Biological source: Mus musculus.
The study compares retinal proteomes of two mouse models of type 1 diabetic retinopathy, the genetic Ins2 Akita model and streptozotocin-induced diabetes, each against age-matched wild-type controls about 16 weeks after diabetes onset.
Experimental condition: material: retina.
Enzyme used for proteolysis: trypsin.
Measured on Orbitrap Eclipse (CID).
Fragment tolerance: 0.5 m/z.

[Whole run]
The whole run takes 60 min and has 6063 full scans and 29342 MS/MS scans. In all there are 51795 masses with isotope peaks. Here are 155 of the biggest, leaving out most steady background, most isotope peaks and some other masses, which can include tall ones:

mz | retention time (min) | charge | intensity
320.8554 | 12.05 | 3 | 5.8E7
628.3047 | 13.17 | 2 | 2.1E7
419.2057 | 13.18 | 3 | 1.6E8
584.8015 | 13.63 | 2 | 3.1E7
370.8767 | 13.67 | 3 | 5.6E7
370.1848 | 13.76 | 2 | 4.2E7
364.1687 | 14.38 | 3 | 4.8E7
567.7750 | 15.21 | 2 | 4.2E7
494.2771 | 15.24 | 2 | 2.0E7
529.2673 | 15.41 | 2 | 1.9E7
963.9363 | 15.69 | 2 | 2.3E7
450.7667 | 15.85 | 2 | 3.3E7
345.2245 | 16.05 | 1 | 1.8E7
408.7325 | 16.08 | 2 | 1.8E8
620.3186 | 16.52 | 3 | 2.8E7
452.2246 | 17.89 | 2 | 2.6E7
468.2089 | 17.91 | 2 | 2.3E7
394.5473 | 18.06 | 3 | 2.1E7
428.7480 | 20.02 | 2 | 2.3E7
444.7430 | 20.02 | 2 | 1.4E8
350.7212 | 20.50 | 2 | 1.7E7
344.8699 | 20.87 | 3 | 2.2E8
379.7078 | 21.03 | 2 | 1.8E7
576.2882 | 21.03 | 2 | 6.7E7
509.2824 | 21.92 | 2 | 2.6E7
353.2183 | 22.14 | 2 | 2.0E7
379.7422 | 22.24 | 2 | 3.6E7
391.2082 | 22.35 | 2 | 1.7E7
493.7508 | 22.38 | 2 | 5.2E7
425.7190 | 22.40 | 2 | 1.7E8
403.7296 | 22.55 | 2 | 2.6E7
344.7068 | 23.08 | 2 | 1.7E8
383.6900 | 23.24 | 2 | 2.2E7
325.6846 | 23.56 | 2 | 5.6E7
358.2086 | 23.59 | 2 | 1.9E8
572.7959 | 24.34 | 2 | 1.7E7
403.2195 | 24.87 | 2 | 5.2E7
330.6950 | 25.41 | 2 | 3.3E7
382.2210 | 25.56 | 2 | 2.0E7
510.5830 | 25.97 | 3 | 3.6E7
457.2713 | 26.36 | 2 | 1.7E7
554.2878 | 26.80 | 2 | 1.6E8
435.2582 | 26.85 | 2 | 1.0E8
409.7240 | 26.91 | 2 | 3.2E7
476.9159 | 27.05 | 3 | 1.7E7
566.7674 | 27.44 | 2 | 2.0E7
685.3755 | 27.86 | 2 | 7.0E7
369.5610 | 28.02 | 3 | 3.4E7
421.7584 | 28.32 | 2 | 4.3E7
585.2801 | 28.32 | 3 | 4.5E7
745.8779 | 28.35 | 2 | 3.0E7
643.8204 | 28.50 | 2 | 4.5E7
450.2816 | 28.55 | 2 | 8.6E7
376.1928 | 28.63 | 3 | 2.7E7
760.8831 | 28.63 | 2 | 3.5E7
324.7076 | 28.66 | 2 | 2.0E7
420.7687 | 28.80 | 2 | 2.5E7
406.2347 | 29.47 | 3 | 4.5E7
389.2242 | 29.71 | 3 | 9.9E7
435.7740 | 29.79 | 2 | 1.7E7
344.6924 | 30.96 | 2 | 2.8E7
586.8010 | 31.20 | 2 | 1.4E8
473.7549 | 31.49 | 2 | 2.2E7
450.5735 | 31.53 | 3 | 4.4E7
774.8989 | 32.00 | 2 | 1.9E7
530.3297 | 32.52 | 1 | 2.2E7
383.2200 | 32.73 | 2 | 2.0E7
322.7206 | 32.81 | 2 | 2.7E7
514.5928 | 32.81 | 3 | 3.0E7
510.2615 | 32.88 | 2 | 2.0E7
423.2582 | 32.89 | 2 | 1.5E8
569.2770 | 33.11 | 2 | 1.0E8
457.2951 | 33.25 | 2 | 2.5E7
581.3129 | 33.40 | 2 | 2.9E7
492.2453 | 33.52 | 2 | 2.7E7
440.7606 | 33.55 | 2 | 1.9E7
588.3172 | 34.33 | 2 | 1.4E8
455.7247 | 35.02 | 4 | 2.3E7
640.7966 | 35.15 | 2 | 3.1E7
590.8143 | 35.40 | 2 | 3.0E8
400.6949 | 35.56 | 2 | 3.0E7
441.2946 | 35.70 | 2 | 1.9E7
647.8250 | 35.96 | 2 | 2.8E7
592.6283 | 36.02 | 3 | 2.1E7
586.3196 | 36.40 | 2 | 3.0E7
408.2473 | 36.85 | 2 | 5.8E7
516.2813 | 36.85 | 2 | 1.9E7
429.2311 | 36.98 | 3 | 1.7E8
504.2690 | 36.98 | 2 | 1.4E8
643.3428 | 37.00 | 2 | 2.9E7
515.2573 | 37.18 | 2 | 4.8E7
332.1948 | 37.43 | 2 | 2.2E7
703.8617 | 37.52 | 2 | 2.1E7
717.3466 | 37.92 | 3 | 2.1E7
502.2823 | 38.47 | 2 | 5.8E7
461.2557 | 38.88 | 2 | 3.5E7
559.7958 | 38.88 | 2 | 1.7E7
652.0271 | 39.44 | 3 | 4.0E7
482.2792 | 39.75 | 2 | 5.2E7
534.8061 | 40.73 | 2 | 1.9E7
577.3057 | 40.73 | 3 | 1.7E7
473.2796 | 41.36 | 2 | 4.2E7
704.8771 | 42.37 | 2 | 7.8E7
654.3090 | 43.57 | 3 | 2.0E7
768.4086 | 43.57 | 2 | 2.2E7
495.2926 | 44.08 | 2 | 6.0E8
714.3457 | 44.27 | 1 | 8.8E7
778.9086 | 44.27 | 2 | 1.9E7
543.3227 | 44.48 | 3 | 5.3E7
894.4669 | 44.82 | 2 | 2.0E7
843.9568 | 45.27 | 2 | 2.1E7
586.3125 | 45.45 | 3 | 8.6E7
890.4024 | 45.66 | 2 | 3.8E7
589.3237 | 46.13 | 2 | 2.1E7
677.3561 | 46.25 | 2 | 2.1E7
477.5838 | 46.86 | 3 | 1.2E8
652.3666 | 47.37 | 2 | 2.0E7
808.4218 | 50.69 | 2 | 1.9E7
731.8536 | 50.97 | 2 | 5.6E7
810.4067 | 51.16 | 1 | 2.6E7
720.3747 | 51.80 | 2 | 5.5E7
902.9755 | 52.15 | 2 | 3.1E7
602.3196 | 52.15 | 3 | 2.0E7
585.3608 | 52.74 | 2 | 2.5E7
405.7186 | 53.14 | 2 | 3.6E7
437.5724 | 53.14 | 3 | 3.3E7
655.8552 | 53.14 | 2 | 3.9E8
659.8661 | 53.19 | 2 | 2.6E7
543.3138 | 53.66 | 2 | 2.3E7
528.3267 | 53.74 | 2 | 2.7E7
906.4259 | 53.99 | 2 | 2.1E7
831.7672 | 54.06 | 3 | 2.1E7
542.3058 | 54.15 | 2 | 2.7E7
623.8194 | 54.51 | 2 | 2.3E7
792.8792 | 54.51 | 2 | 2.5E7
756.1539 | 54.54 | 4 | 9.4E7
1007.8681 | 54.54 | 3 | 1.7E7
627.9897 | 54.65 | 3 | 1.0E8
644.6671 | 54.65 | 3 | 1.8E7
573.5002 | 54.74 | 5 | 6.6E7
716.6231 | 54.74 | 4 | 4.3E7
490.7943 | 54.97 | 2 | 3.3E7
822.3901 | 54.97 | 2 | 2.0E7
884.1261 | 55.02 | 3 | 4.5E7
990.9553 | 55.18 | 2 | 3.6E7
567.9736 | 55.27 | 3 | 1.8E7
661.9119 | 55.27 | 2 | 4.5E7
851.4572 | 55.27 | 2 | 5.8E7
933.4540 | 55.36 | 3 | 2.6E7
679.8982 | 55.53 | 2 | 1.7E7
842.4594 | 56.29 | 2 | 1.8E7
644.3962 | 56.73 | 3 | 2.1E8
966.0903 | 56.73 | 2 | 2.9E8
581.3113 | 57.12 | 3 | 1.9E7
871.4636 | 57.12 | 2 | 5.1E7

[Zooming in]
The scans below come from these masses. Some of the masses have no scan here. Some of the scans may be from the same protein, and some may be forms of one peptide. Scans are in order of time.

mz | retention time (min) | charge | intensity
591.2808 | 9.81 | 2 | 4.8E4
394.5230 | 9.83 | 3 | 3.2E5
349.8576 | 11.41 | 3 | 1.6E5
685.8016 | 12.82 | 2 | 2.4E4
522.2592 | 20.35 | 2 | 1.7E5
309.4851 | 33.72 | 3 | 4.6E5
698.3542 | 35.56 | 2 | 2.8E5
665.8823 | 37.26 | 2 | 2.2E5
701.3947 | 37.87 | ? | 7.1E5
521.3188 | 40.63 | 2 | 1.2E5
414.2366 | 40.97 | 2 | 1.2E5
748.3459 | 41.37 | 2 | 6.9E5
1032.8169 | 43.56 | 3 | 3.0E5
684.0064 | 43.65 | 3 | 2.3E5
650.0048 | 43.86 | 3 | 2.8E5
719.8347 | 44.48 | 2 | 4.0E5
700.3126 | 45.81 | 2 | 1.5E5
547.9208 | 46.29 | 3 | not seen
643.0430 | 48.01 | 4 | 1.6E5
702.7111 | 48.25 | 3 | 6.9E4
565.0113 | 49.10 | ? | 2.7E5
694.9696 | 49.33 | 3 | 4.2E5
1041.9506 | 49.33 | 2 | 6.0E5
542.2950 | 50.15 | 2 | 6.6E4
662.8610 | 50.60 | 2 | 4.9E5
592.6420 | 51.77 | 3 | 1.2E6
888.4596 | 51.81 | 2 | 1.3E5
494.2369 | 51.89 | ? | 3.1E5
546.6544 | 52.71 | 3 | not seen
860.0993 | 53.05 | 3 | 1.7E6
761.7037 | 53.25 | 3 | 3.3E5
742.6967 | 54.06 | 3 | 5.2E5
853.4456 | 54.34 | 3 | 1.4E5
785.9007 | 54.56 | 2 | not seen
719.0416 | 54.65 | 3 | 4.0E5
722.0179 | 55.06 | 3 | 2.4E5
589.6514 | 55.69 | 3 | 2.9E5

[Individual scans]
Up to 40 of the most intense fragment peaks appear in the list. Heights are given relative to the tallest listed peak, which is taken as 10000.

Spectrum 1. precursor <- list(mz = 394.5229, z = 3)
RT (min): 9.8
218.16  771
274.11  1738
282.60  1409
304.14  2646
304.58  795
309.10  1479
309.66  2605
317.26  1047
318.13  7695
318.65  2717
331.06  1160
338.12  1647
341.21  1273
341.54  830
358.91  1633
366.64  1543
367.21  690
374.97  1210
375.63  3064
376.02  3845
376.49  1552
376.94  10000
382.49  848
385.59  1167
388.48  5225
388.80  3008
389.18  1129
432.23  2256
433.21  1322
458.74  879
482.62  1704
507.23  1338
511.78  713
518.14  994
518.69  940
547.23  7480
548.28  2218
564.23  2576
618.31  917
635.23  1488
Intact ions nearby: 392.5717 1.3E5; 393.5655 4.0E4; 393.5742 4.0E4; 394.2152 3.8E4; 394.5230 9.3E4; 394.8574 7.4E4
Best hit: GAHPSGGADDVAK
Assignment confidence: 99%
Also possible: none
From: Cytoskeleton-associated protein 4 (Ckap4, Q8BMK4)
Fragment assignments: 218.16: y2, 282.60: b7^2, 317.26: y3, 318.13: b8^2, 338.12: y7^2, 366.64: y8^2 or b9-H2O^2, 376.02: b9^2, 388.48: precursor-H2O^3, 432.23: y4, 458.74: y10^2, 482.62: b11^2, 507.23: b6, 518.14: b12^2 or y11-H2O^2, 547.23: y5, 548.28: y5 13C, 564.23: b7, 618.31: y6, 635.23: b8

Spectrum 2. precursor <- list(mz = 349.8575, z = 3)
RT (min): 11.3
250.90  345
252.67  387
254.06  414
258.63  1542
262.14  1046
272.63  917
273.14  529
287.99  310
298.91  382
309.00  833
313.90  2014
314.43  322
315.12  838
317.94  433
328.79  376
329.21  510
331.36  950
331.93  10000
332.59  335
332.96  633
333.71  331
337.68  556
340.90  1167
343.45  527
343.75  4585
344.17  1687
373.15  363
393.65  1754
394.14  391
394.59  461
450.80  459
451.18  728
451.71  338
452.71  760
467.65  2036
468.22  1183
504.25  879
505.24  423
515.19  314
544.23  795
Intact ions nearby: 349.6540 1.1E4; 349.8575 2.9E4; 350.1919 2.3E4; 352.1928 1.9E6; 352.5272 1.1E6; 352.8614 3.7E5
Best hit: IHHGVIEDK
Assignment confidence: 99%
Also possible: none
From: Interphotoreceptor matrix proteoglycan 1 (Impg1, Q8R1W8)
Fragment assignments: 262.14: y2, 272.63: b5^2, 343.75: precursor-H2O^3, 393.65: b7^2, 467.65: y8^2, 504.25: y4, 544.23: b5

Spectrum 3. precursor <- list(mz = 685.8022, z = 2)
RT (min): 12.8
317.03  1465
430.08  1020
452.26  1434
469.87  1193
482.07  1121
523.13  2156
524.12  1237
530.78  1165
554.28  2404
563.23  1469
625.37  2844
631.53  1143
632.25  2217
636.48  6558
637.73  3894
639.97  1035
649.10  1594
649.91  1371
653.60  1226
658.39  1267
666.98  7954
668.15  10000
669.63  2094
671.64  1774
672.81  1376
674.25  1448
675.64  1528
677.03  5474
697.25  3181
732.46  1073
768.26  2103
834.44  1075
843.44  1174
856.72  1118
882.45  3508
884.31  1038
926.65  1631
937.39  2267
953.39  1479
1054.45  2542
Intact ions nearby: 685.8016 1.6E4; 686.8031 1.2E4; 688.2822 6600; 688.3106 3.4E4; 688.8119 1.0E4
Best hit: SSAATANASSASCSR
Assignment confidence: 99%
Also possible: none
From: Cytoskeleton-associated protein 4 (Ckap4, Q8BMK4)
Fragment assignments: 317.03: b4, 452.26: y4, 523.13: y5, 563.23: y12^2, 674.25: b8, 677.03: precursor-H2O^2, 697.25: y7, 768.26: y8, 882.45: y9, 953.39: y10, 1054.45: y11

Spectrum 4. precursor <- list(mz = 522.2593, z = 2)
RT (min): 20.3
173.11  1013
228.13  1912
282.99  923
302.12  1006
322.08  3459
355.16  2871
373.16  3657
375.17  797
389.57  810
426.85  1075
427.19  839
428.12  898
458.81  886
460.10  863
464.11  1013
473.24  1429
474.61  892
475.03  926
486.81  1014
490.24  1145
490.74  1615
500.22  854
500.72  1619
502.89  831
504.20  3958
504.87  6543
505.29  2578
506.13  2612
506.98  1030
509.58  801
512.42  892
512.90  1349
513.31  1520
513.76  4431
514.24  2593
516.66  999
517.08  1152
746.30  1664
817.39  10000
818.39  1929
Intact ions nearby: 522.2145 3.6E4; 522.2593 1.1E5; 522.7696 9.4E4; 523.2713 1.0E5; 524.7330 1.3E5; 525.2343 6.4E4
Best hit: DLTENPAGAR
Assignment confidence: 60%
Also possible: none
From: Pappalysin 2 (Pappa2, E9PZ87), if the peptide is right
Fragment assignments: 228.13: y2-H2O, 302.12: a3, 513.31: precursor-H2O^2

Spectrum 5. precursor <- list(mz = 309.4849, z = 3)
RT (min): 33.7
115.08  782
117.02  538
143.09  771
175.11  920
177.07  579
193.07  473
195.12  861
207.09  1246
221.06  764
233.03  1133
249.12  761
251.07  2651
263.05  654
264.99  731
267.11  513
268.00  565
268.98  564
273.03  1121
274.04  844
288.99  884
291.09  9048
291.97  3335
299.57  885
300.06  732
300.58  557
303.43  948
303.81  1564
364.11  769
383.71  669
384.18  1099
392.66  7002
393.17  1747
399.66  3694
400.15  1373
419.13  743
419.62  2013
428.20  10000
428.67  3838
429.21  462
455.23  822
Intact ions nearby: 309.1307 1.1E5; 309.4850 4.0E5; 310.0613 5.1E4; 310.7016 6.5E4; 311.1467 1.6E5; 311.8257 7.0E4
Best hit: no confident match

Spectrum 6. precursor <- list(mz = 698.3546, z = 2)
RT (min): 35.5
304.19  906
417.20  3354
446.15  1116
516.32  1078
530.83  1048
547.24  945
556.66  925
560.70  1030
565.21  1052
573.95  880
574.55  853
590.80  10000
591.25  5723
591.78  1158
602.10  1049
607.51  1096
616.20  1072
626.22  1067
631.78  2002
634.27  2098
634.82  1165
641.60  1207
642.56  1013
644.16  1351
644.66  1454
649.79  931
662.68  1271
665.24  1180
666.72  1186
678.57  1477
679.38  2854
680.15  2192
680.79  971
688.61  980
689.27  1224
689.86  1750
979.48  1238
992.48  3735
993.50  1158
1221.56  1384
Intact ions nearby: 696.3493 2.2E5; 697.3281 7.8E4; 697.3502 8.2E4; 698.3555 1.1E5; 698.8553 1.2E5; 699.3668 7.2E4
Best hit: AGFQGQQYVLER
Assignment confidence: 99%
Also possible: none
From: Beta-crystallin A4 (Cryba4, Q9JJV0)
Fragment assignments: 304.19: y2, 417.20: y3, 516.32: y4, 560.70: y9^2, 634.27: y10^2, 679.38: y5, 689.27: precursor-H2O^2, 979.48: b9, 992.48: y8, 993.50: y8 13C, 1221.56: b11

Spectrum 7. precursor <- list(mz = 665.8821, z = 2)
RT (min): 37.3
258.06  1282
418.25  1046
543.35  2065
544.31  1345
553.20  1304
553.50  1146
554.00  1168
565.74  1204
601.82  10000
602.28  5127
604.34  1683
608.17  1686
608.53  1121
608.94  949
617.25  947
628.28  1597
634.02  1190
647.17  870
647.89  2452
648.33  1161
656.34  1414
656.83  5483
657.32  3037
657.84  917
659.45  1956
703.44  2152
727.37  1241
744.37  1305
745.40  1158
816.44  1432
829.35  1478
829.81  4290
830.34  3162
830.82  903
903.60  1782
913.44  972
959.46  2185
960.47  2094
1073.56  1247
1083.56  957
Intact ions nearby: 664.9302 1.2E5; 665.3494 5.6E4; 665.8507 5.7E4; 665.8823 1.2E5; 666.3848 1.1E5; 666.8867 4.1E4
Best hit: GAPTTSLVSVAVTK
Assignment confidence: 99%
Also possible: none
From: Alpha-aminoadipic semialdehyde dehydrogenase (Aldh7a1, Q9DBF1)
Fragment assignments: 418.25: y4, 553.50: y11^2, 601.82: y12^2, 604.34: y6, 628.28: b7, 656.83: precursor-H2O^2, 703.44: y7, 727.37: b8, 816.44: y8, 903.60: y9, 913.44: b10, 1083.56: b12

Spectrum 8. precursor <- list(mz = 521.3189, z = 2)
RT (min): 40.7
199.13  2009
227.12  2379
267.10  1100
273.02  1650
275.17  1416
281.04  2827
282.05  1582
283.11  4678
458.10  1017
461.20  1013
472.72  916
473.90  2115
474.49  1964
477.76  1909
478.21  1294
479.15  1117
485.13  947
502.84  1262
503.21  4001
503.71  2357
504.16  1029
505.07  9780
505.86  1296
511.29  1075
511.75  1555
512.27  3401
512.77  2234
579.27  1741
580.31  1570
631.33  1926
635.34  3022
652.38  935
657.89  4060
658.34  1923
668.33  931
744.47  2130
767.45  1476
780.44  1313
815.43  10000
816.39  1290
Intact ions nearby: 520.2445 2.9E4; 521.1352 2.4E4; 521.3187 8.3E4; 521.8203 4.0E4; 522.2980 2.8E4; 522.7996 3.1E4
Best hit: LLALQLDQK
Assignment confidence: 99%
Also possible: none
From: Retinol dehydrogenase 5 (Rdh5, O55240)
Fragment assignments: 199.13: a2, 227.12: b2, 275.17: y2, 503.21: y4, 512.27: precursor-H2O^2, 631.33: y5, 652.38: b6, 744.47: y6, 767.45: b7, 815.43: y7, 816.39: y7 13C

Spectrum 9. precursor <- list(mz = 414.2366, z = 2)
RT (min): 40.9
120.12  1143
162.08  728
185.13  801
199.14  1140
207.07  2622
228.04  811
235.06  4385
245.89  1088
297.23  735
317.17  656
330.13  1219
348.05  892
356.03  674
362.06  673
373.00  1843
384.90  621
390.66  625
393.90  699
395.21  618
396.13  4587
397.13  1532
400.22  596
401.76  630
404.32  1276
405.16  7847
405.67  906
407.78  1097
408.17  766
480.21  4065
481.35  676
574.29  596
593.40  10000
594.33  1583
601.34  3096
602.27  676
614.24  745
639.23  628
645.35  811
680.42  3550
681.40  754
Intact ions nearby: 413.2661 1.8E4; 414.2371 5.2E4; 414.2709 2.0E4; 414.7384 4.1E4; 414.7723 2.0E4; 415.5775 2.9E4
Best hit: FSIYLGK
Assignment confidence: 99%
Also possible: none
From: Arrestin-C (Arr3, Q9EQP6)
Fragment assignments: 207.07: a2, 235.06: b2, 297.23: y5^2, 317.17: y3, 330.13: b3-H2O, 348.05: b3, 405.16: precursor-H2O^2, 480.21: y4, 481.35: y4 13C, 593.40: y5, 594.33: y5 13C, 680.42: y6, 681.40: b6

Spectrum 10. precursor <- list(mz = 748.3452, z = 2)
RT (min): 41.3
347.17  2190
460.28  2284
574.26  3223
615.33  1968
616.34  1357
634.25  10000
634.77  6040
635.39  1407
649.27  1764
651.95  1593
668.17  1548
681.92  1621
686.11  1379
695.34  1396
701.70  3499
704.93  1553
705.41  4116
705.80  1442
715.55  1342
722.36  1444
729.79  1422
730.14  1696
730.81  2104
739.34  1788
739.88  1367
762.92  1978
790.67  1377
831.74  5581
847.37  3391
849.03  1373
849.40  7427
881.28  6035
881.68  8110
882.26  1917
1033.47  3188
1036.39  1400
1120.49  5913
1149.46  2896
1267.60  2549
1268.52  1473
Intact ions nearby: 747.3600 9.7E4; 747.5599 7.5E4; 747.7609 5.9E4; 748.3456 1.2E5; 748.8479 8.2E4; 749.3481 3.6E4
Best hit: VEFSGEC(cam)LNLGDR
Assignment confidence: 99%
Also possible: none
From: Beta-crystallin B1 (Crybb1, Q9WVJ5)
Fragment assignments: 347.17: y3, 460.28: y4, 574.26: y5, 634.25: y11^2, 649.27: b6, 739.34: precursor-H2O^2, 847.37: y7, 1033.47: y9, 1036.39: b9, 1120.49: y10, 1149.46: b10, 1267.60: y11, 1268.52: y11 13C

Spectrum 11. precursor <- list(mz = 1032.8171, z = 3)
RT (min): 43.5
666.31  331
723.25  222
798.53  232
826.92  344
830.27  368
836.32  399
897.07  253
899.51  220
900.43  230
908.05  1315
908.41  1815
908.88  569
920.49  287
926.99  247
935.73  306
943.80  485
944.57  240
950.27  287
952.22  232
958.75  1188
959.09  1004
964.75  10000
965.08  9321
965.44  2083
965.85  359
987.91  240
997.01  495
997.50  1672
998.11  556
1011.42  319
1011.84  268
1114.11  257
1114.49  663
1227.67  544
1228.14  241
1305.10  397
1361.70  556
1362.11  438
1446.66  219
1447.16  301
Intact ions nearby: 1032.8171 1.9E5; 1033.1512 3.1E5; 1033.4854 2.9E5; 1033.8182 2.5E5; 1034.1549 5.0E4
Best hit: GFP(ox)GPP(ox)GP(ox)DGLP(ox)GSM(ox)GPP(ox)GTPSVDHGFLVTR
Assignment confidence: 25%
Also possible: GFP(ox)GP(ox)P(ox)GPDGLP(ox)GSM(ox)GPP(ox)GTPSVDHGFLVTR (10%)
From: Collagen alpha-1(IV) chain (Col4a1, P02463), if the peptide is right
Fragment assignments under the best match: 798.53: y15^2, 826.92: y16^2, 900.43: y17^2, 908.41: y27^3, 958.75: y29-H2O^3, 964.75: y29^3, 1114.11: y22^2, 1227.67: y11, 1228.14: y24^2, 1305.10: b27^2, 1446.66: y29^2

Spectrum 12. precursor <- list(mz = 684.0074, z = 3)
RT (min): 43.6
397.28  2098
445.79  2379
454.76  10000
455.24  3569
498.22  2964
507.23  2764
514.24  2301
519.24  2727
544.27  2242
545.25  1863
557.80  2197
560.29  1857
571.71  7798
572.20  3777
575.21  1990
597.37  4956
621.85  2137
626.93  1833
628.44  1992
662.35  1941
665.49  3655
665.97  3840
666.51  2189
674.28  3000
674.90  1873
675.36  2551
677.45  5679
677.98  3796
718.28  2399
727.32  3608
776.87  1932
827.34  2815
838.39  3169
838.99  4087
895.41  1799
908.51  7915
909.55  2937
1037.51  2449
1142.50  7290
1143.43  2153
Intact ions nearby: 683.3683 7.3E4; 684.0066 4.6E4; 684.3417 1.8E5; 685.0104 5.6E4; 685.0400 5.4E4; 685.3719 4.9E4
Best hit: VMDHPGNYVEPTIVTGLAH
Assignment confidence: 90%
Also possible: none
From: Alpha-aminoadipic semialdehyde dehydrogenase (Aldh7a1, Q9DBF1)
Fragment assignments: 397.28: y4, 445.79: y9-H2O^2, 454.76: y9^2, 498.22: y5, 507.23: b9^2, 519.24: y10^2, 571.71: b10^2, 597.37: y6, 677.98: precursor-H2O^3, 718.28: b13-H2O^2, 727.32: b13^2, 776.87: b14^2, 827.34: b15^2, 908.51: y9, 909.55: y9 13C, 1037.51: y10, 1142.50: b10, 1143.43: b10 13C

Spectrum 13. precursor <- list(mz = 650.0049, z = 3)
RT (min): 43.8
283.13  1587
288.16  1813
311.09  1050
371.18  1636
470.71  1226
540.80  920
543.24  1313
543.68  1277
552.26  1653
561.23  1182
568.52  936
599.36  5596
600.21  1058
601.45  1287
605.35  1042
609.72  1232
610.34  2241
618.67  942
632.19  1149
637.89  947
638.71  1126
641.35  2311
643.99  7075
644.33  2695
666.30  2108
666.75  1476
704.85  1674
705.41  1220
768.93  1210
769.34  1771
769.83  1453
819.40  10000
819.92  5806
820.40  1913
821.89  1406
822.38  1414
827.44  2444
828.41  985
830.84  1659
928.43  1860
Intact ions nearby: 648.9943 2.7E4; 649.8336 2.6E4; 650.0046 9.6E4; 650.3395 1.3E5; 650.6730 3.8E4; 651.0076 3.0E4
Best hit: FYTKPPQC(cam)VDIPVDLR
Assignment confidence: 99%
Also possible: none
From: Secreted frizzled-related protein 1 (Sfrp1, Q8C4U3)
Fragment assignments: 283.13: a2, 288.16: y2, 311.09: b2, 543.68: y9^2, 561.23: b9^2, 599.36: y5, 600.21: y5 13C, 618.67: b10^2, 643.99: precursor-H2O^3, 704.85: y12^2, 769.34: y13^2, 819.40: y14^2, 827.44: y7, 828.41: y7 13C, 830.84: b14^2

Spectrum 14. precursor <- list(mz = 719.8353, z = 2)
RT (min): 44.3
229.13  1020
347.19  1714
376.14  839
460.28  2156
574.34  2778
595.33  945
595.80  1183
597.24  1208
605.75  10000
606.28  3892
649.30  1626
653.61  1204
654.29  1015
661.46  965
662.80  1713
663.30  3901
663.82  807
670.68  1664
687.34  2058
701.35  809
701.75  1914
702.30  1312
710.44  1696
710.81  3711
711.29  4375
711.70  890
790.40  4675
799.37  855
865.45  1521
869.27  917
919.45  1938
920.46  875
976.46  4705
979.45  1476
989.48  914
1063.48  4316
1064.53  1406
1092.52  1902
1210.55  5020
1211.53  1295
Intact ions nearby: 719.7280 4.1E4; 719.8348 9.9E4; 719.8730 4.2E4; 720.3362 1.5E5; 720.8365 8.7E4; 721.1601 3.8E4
Against scan 10, the neutral mass is about 57.02 Da lighter. The peaks in common include that scan's b6, y3, y4 and y5. Shifted by that mass: that scan's b9 to 979.45, b10 to 1092.52, y7 to 790.40, y9 to 976.46, y10 to 1063.48.
Best hit: VEFSGECLNLGDR
Assignment confidence: 99%
Also possible: none
From: Beta-crystallin B1 (Crybb1, Q9WVJ5)
Fragment assignments: 229.13: b2, 347.19: y3, 376.14: b3, 460.28: y4, 574.34: y5, 605.75: y11^2, 649.30: b6, 661.46: y12-H2O^2, 687.34: y6, 710.81: precursor-H2O^2, 790.40: y7, 865.45: b8, 919.45: y8, 920.46: y8 13C, 976.46: y9, 979.45: b9, 1063.48: y10, 1064.53: y10 13C, 1092.52: b10, 1210.55: y11, 1211.53: y11 13C

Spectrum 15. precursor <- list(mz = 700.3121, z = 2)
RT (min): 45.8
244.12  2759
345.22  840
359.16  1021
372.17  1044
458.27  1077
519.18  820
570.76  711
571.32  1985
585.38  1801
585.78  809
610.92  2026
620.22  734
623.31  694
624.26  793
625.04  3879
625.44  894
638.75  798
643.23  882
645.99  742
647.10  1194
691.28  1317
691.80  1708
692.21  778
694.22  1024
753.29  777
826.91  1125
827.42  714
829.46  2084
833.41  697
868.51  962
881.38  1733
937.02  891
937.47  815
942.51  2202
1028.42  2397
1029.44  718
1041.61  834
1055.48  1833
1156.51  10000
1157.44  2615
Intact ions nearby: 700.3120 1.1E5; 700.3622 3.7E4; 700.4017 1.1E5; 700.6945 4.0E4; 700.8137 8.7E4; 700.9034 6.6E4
Best hit: HWNEWGAFQPQ
Assignment confidence: 99%
Also possible: none
From: Beta-crystallin B1 (Crybb1, Q9WVJ5)
Fragment assignments: 244.12: y2, 372.17: y3, 519.18: y4, 691.28: precursor-H2O^2, 753.29: b5, 833.41: y7, 881.38: b7, 1028.42: b8, 1029.44: b8 13C, 1156.51: b9, 1157.44: b9 13C

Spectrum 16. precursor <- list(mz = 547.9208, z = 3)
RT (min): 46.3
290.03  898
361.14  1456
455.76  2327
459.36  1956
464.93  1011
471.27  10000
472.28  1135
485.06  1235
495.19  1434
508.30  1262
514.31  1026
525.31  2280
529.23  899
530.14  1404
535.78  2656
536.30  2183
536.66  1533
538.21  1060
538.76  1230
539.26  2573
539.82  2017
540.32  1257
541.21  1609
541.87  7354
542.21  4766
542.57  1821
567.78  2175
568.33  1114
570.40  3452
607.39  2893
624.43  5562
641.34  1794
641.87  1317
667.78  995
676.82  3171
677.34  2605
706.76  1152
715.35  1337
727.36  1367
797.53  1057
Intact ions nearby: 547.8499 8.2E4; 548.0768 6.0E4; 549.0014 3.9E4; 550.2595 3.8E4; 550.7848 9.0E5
Best hit: C(cam)EAFGWHTIIVDGH
Assignment confidence: 99%
Also possible: none
From: Transketolase (Tkt, P40142)
Fragment assignments: 290.03: b2, 361.14: b3, 495.19: b8^2, 508.30: b4, 539.26: y9^2, 541.87: precursor-H2O^3, 567.78: y10^2, 641.34: y11^2, 676.82: y12^2, 715.35: b12^2

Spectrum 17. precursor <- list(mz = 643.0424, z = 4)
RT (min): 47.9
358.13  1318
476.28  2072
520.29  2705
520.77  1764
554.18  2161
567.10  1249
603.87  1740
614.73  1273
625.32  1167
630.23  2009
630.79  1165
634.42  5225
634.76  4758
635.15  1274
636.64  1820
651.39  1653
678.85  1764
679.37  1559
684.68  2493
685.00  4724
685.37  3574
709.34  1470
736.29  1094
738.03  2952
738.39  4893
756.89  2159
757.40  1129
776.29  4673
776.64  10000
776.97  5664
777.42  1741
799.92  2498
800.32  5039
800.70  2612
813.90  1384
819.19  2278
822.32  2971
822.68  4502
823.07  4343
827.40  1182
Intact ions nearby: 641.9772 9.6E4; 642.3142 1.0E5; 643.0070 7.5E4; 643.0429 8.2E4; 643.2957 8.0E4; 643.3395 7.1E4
Best hit: NGADC(cam)PC(cam)HQLDNLSHNFLIMGR
Assignment confidence: 99%
Also possible: none
From: Secreted frizzled-related protein 1 (Sfrp1, Q8C4U3)
Fragment assignments: 358.13: b4, 476.28: y4, 520.77: b9^2, 634.76: b11^2, 651.39: y11^2, 685.00: y17^3, 709.34: y12^2, 736.29: y6, 738.39: y18^3, 776.64: y19^3, 800.32: y20^3

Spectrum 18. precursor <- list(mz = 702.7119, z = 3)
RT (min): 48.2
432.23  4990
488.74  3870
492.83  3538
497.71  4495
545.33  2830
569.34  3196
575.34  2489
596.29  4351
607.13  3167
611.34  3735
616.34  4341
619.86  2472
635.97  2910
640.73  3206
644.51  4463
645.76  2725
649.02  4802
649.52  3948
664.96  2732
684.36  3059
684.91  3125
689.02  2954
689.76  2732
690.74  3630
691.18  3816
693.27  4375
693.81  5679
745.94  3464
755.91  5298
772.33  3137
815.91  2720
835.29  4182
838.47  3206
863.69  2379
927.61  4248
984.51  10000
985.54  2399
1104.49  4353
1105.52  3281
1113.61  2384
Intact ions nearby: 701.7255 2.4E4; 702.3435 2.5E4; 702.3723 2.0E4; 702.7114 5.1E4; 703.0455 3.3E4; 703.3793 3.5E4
Best hit: QVAPAEPTSIQGPLTALQER
Assignment confidence: 90%
Also possible: none
From: Arrestin-C (Arr3, Q9EQP6)
Fragment assignments: 432.23: y3, 488.74: b10-H2O^2, 497.71: b10^2, 545.33: y4, 596.29: b6, 616.34: y5, 693.27: b7, 745.94: b15^2, 755.91: y14^2, 927.61: y8, 984.51: y9, 985.54: y9 13C

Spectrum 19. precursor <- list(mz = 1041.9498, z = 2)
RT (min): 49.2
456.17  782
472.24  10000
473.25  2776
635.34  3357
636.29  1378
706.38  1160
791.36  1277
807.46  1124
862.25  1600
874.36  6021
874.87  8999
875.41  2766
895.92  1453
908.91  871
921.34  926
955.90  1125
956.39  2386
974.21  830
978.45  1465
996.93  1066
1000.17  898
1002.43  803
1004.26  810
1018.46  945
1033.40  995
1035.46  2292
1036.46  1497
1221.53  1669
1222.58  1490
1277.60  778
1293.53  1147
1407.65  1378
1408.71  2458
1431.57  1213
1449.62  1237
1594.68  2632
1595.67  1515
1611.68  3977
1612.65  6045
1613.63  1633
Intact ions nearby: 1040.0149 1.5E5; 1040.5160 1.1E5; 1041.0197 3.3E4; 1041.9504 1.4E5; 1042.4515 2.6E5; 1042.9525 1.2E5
Best hit: GDYPGWDAWGGNTAYPAER
Assignment confidence: 99%
Also possible: none
From: Beta-crystallin A4 (Cryba4, Q9JJV0)
Fragment assignments: 472.24: y4, 473.25: y4 13C, 635.34: y5, 636.29: y5 13C, 706.38: y6, 791.36: b7, 807.46: y7, 862.25: b8, 874.87: y16^2, 921.34: y8, 956.39: y17^2, 978.45: y9, 1018.46: y10-NH3, 1035.46: y10, 1036.46: y10 13C, 1221.53: y11, 1222.58: y11 13C, 1407.65: y13, 1431.57: b14-NH3, 1594.68: b15-NH3, 1595.67: b15-NH3 13C, 1611.68: b15

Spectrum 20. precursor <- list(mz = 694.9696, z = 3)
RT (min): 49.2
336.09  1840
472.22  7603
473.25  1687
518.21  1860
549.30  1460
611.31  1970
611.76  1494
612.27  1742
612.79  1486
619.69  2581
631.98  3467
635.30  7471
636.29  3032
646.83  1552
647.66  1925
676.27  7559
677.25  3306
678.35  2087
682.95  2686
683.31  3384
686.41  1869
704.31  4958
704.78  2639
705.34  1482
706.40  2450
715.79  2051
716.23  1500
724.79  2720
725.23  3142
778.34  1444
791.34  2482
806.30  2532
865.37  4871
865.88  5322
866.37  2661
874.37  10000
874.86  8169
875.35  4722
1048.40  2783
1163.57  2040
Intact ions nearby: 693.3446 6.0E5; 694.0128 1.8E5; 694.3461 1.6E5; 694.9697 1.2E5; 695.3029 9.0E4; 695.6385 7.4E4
Same neutral mass as scan 19, at another charge and at about the same time. The peaks in common include that scan's b7, y4, y5, y6 and y16^2.
Best hit: GDYPGWDAWGGNTAYPAER
Assignment confidence: 90%
Also possible: none
From: Beta-crystallin A4 (Cryba4, Q9JJV0)
Fragment assignments: 336.09: b3, 472.22: y4, 473.25: y4 13C, 518.21: y10^2, 611.31: y11^2, 635.30: y5, 636.29: y5 13C, 646.83: y12^2, 676.27: b6, 677.25: b6 13C, 704.31: y13^2, 706.40: y6, 715.79: b14-H2O^2, 725.23: b14^2, 791.34: b7, 806.30: b15^2, 874.37: y16^2, 1048.40: b9

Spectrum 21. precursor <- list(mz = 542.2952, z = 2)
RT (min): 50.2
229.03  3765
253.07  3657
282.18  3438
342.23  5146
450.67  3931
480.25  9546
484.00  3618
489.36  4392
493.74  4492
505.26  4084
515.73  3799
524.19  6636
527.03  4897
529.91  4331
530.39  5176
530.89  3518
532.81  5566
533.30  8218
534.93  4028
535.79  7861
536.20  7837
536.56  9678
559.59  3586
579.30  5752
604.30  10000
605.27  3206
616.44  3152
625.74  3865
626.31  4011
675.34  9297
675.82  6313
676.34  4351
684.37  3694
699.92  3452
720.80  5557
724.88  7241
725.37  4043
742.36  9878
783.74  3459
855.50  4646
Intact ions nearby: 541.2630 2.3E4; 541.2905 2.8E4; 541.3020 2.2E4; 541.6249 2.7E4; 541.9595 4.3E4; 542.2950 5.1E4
Best hit: DLIYVGGLPH
Assignment confidence: 99%
Also possible: none
From: Laminin subunit alpha-1 (Lama1, P19137)
Fragment assignments: 229.03: b2, 253.07: y2, 342.23: b3, 480.25: y5, 505.26: b4, 533.30: precursor-H2O^2, 579.30: y6, 604.30: b5, 605.27: b5 13C, 742.36: y7, 855.50: y8

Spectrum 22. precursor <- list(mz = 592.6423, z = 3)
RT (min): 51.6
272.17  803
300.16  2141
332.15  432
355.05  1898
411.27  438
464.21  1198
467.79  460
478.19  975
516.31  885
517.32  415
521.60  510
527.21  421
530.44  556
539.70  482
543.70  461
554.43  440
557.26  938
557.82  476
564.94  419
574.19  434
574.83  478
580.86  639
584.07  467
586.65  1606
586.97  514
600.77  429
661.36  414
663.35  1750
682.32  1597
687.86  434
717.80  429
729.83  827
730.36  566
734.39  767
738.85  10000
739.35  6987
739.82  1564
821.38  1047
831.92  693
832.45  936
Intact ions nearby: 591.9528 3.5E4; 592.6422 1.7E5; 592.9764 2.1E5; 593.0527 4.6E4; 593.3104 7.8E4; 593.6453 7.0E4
Best hit: LWLYHELSAFNGTPK
Assignment confidence: 99%
Also possible: none
From: Secretoglobin family 2B member 24 (Scgb2b24, Q7M747)
Fragment assignments: 272.17: a2, 300.16: b2, 332.15: y6^2, 411.27: y8^2, 467.79: y9^2, 478.19: b7^2, 516.31: y5, 517.32: y5 13C, 557.26: b9^2, 586.65: precursor-H2O^3, 600.77: y11^2, 663.35: y6, 682.32: y12^2, 687.86: b11^2, 734.39: y7, 738.85: y13^2, 821.38: y8, 831.92: y14^2

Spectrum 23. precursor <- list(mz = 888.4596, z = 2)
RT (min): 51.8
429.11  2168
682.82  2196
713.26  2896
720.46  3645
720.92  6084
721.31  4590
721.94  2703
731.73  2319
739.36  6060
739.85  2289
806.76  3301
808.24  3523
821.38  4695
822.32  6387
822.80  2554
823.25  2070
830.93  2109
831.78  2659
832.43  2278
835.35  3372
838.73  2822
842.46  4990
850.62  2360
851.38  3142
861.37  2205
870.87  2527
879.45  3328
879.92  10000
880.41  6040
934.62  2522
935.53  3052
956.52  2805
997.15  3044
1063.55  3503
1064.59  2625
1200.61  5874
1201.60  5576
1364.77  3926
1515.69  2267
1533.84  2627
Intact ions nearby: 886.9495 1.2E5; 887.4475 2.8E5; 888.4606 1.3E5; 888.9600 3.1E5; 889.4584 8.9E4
Best hit: LWLYHELSAFNGTPK
Assignment confidence: 99%
Also possible: none
From: Secretoglobin family 2B member 24 (Scgb2b24, Q7M747)
Fragment assignments: 682.82: y12^2, 713.26: b5, 739.36: y13^2, 821.38: y8, 831.78: y14^2, 842.46: b6, 879.92: precursor-H2O^2, 880.41: precursor-NH3^2, 934.62: y9, 1063.55: y10, 1064.59: y10 13C, 1200.61: y11, 1201.60: y11 13C, 1515.69: b13-NH3

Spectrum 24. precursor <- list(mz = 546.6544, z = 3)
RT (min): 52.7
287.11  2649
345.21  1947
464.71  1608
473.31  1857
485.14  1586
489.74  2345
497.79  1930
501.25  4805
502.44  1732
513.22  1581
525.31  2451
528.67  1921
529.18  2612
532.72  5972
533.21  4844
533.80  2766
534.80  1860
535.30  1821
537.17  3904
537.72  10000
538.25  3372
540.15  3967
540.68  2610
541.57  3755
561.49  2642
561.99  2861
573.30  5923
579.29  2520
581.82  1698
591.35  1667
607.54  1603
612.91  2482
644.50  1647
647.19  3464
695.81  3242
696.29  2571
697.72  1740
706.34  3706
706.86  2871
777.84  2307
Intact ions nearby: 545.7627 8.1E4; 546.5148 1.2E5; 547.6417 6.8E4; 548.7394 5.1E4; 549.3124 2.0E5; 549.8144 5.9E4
Best hit: RFGPDAAAGLVPLVVR
Assignment confidence: 40%
Also possible: none
From: Rab-interacting lysosomal protein (Rilp, Q5ND29), if the peptide is right
Fragment assignments: 287.11: b2-NH3 or b5^2, 497.79: y10^2, 528.67: b11^2, 533.21: y11^2, 540.68: precursor-H2O^3, 573.30: b5, 591.35: y12^2, 644.50: b6

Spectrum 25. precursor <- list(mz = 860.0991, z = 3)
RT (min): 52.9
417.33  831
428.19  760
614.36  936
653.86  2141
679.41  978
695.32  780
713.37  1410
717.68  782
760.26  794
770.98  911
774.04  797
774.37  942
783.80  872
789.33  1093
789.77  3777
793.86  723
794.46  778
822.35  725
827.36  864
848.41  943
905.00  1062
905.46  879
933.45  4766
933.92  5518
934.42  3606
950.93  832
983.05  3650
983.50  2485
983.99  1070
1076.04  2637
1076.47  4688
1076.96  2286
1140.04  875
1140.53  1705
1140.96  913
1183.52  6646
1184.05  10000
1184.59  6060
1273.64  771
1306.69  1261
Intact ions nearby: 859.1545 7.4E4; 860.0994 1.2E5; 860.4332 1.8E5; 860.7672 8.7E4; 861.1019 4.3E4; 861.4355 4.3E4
Best hit: VLSGAWVGFEHAGFQGQQYVLER
Assignment confidence: 90%
Also possible: none
From: Beta-crystallin A4 (Cryba4, Q9JJV0)
Fragment assignments: 417.33: y3, 428.19: b5, 614.36: b6, 653.86: y11-H2O^2, 679.41: y5, 695.32: b7-H2O, 713.37: b7, 717.68: y18^3, 789.77: y21^3, 793.86: b15^2, 827.36: y22^3, 905.00: y15^2, 933.92: y16^2, 950.93: b18^2, 983.05: y17^2, 1076.47: y18^2, 1140.53: y20^2, 1184.05: y21^2, 1306.69: y11-H2O

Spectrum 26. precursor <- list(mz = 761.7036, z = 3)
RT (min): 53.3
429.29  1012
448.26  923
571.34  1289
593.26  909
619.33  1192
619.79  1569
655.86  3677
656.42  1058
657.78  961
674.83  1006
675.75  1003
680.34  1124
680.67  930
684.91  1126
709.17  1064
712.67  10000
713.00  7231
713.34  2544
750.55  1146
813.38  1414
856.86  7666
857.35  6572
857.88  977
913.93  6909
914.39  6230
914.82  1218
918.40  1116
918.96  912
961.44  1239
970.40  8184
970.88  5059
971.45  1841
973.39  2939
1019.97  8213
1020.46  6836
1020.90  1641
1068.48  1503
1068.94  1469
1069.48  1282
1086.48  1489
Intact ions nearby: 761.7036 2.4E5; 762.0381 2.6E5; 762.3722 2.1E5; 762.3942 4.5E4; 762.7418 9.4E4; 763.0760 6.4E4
Best hit: FPVLNPATEEVIC(cam)HVEEGDK
Assignment confidence: 99%
Also possible: none
From: Aldehyde dehydrogenase 1A1 (Aldh1a1, P24549) (or a close relative)
Fragment assignments: 429.29: a4, 448.26: y4, 571.34: b5, 593.26: y10^2, 655.86: b12^2, 657.78: y11^2, 680.67: y18^3, 712.67: y19^3, 813.38: y7, 856.86: y15^2, 913.93: y16^2, 918.40: b16^2, 970.40: y17^2, 973.39: y8, 1019.97: y18^2, 1068.48: y19^2 or y9-H2O, 1086.48: y9

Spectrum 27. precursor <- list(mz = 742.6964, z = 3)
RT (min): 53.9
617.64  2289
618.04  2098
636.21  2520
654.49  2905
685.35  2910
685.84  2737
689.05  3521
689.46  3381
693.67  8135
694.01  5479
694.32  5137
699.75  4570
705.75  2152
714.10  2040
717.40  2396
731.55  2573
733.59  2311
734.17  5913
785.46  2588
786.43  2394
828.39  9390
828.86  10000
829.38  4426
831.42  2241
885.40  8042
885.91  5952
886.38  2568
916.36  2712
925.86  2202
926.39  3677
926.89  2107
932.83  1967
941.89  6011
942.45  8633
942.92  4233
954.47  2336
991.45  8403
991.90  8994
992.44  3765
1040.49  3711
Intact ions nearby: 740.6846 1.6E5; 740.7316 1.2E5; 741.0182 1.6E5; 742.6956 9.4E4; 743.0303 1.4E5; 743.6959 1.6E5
Relative to scan 26, this peptide measures about 57.02 Da lighter. Shifted by that mass, divided by the ion's charge: that scan's y8 to 916.36, y16^2 to 885.40, y17^2 to 941.89, y18^2 to 991.90.
Best hit: FPVLNPATEEVICHVEEGDK
Assignment confidence: 90%
Also possible: none
From: Aldehyde dehydrogenase 1A1 (Aldh1a1, P24549) (or a close relative)
Fragment assignments: 693.67: y12^2 or y19^3, 828.86: y15^2, 885.40: y16^2, 916.36: y8, 941.89: y17^2, 954.47: b17^2, 991.90: y18^2, 1040.49: b19^2 or y19^2

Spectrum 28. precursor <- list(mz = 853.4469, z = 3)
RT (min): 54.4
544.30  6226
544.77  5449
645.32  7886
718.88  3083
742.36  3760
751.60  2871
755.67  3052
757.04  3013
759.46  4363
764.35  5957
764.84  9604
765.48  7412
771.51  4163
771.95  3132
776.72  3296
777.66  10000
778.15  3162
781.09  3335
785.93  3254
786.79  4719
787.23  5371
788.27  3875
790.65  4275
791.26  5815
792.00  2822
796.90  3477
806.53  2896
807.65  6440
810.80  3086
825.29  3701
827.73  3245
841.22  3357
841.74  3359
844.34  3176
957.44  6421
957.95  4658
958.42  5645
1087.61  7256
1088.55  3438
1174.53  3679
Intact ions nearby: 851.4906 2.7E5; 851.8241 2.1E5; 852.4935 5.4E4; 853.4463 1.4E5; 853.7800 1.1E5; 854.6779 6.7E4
Best hit: IFEVGVSQSPQVLSPTFGAQDPVR
Assignment confidence: 60%
Also possible: none
From: Secernin-2 (Scrn2, Q8VCA8), if the peptide is right
Fragment assignments: 645.32: b6, 742.36: y7, 806.53: y15^2, 957.44: y18^2, 1087.61: y10, 1088.55: y10 13C, 1174.53: y11

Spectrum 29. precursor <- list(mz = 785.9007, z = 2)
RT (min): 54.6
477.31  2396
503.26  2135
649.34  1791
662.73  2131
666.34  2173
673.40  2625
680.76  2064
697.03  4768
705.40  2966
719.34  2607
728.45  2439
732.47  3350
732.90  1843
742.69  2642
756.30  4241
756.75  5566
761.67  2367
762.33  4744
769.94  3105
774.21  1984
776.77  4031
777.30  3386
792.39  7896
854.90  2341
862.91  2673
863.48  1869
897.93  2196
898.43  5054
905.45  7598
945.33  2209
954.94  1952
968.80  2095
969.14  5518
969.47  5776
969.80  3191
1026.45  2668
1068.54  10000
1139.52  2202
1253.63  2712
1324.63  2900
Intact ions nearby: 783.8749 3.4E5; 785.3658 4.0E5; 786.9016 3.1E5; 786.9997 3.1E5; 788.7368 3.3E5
Best hit: VFANAYLSDLGGCIK
Assignment confidence: 99%
Also possible: none
From: Aldehyde dehydrogenase 1A1 (Aldh1a1, P24549)
Fragment assignments: 477.31: y5, 503.26: b5, 649.34: b6-NH3, 666.34: b6, 705.40: y7, 762.33: b7-NH3, 776.77: precursor-H2O^2, 792.39: y8, 905.45: y9, 1068.54: y10, 1139.52: y11, 1253.63: y12, 1324.63: y13

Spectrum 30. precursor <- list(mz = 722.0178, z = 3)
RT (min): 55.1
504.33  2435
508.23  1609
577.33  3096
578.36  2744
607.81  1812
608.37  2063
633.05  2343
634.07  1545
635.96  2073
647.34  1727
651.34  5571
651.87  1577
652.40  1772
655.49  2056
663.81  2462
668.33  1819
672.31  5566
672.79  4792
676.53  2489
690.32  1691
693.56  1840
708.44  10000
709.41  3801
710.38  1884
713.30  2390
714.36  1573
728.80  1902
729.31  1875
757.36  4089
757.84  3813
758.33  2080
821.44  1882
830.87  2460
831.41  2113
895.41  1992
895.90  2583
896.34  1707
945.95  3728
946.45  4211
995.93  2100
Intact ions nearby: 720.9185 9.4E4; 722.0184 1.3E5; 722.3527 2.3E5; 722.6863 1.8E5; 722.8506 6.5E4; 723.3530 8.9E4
Best hit: HEFTAECPSVLELGFETVR
Assignment confidence: 90%
Also possible: none
From: Beta-crystallin A4 (Cryba4, Q9JJV0)
Fragment assignments: 504.33: y4, 607.81: b11^2, 651.34: y5, 672.31: b12^2, 708.44: y6, 709.41: y6 13C, 728.80: b13^2, 757.36: b14^2, 821.44: y7, 830.87: b15^2, 895.41: b16^2, 945.95: b17^2

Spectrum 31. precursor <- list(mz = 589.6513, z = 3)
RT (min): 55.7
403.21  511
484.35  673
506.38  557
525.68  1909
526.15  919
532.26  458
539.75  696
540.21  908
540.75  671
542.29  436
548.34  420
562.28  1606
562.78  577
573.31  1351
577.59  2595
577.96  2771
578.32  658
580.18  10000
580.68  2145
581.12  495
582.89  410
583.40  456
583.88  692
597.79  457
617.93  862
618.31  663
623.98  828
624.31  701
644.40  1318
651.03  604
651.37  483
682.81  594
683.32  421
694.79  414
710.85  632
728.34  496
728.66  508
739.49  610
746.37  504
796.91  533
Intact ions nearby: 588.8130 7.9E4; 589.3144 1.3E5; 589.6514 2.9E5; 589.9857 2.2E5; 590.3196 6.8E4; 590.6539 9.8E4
Best hit: SSTAQEAVHVIAGLLDR
Assignment confidence: 90%
Also possible: none
From: Secernin-2 (Scrn2, Q8VCA8)
Fragment assignments: 403.21: y3, 562.28: b11^2, 573.31: y5, 644.40: y6

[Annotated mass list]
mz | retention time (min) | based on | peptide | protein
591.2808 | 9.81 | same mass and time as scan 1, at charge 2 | GAHPSGGADDVAK | Ckap4
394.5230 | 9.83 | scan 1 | GAHPSGGADDVAK | Ckap4
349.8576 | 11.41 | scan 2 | IHHGVIEDK | Impg1
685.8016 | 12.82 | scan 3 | SSAATANASSASCSR | Ckap4
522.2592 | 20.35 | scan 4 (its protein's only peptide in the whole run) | DLTENPAGAR (uncertain) | Pappa2, if the peptide is right (rests on one peptide)
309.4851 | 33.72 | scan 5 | unknown | -
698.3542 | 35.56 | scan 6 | AGFQGQQYVLER | Cryba4
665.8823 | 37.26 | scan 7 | GAPTTSLVSVAVTK | Aldh7a1
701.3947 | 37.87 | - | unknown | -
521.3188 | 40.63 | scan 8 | LLALQLDQK | Rdh5
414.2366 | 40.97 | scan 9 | FSIYLGK | Arr3
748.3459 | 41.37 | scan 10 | VEFSGEC(cam)LNLGDR | Crybb1
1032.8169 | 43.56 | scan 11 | GFP(ox)GPP(ox)GP(ox)DGLP(ox)GSM(ox)GPP(ox)GTPSVDHGFLVTR (only a guess) | Col4a1, if the peptide is right
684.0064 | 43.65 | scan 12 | VMDHPGNYVEPTIVTGLAH | Aldh7a1
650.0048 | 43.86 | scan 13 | FYTKPPQC(cam)VDIPVDLR | Sfrp1
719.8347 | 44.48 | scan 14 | VEFSGECLNLGDR | Crybb1
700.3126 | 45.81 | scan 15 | HWNEWGAFQPQ | Crybb1
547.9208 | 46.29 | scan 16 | C(cam)EAFGWHTIIVDGH | Tkt
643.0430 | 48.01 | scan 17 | NGADC(cam)PC(cam)HQLDNLSHNFLIMGR | Sfrp1
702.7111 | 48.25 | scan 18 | QVAPAEPTSIQGPLTALQER | Arr3
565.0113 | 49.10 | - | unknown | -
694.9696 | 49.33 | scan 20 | GDYPGWDAWGGNTAYPAER | Cryba4
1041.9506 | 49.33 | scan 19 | GDYPGWDAWGGNTAYPAER | Cryba4
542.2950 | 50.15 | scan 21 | DLIYVGGLPH | Lama1
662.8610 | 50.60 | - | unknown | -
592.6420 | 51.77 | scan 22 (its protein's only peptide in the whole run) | LWLYHELSAFNGTPK | Scgb2b24 (rests on one peptide)
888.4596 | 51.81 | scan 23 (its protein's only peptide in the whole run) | LWLYHELSAFNGTPK | Scgb2b24 (rests on one peptide)
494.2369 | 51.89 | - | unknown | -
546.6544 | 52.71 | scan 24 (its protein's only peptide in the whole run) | RFGPDAAAGLVPLVVR (only a guess) | Rilp, if the peptide is right (rests on one peptide)
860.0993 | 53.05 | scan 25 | VLSGAWVGFEHAGFQGQQYVLER | Cryba4
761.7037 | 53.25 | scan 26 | FPVLNPATEEVIC(cam)HVEEGDK | Aldh1a1 (or a close relative)
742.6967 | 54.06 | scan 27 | FPVLNPATEEVICHVEEGDK | Aldh1a1 (or a close relative)
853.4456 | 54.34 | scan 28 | IFEVGVSQSPQVLSPTFGAQDPVR (uncertain) | Scrn2, if the peptide is right
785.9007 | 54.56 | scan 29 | VFANAYLSDLGGCIK | Aldh1a1
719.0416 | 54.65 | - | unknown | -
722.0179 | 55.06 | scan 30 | HEFTAECPSVLELGFETVR | Cryba4
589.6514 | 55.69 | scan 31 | SSTAQEAVHVIAGLLDR | Scrn2

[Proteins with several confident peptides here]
- Scans 1 and 3: 2 peptides of Cytoskeleton-associated protein 4 (Ckap4, Q8BMK4). These scans cover residues 22-34 and 67-81 of its 575 residues.
- Scans 6, 19, 20, 25 and 30: 4 peptides of Beta-crystallin A4 (Cryba4, Q9JJV0). These scans cover residues 27-45 and 49-90 of its 196 residues.
- Scans 7 and 12: 2 peptides of Alpha-aminoadipic semialdehyde dehydrogenase (Aldh7a1, Q9DBF1). These scans cover residues 219-232 and 401-419 of its 539 residues.
- Scans 9 and 18: 2 peptides of Arrestin-C (Arr3, Q9EQP6). These scans cover residues 14-20 and 81-100 of its 381 residues.
- Scans 10, 14 and 15: 2 peptides of Beta-crystallin B1 (Crybb1, Q9WVJ5). These scans cover residues 72-84 and 213-223 of its 250 residues.
- Scans 13 and 17: 2 peptides of Secreted frizzled-related protein 1 (Sfrp1, Q8C4U3). These scans cover residues 51-66 and 252-273 of its 314 residues.
- Scans 26, 27 and 29: 2 peptides of Aldehyde dehydrogenase 1A1 (Aldh1a1, P24549). These scans cover residues 38-57 and 114-128 of its 501 residues. 1 of the peptides could also come from a close relative.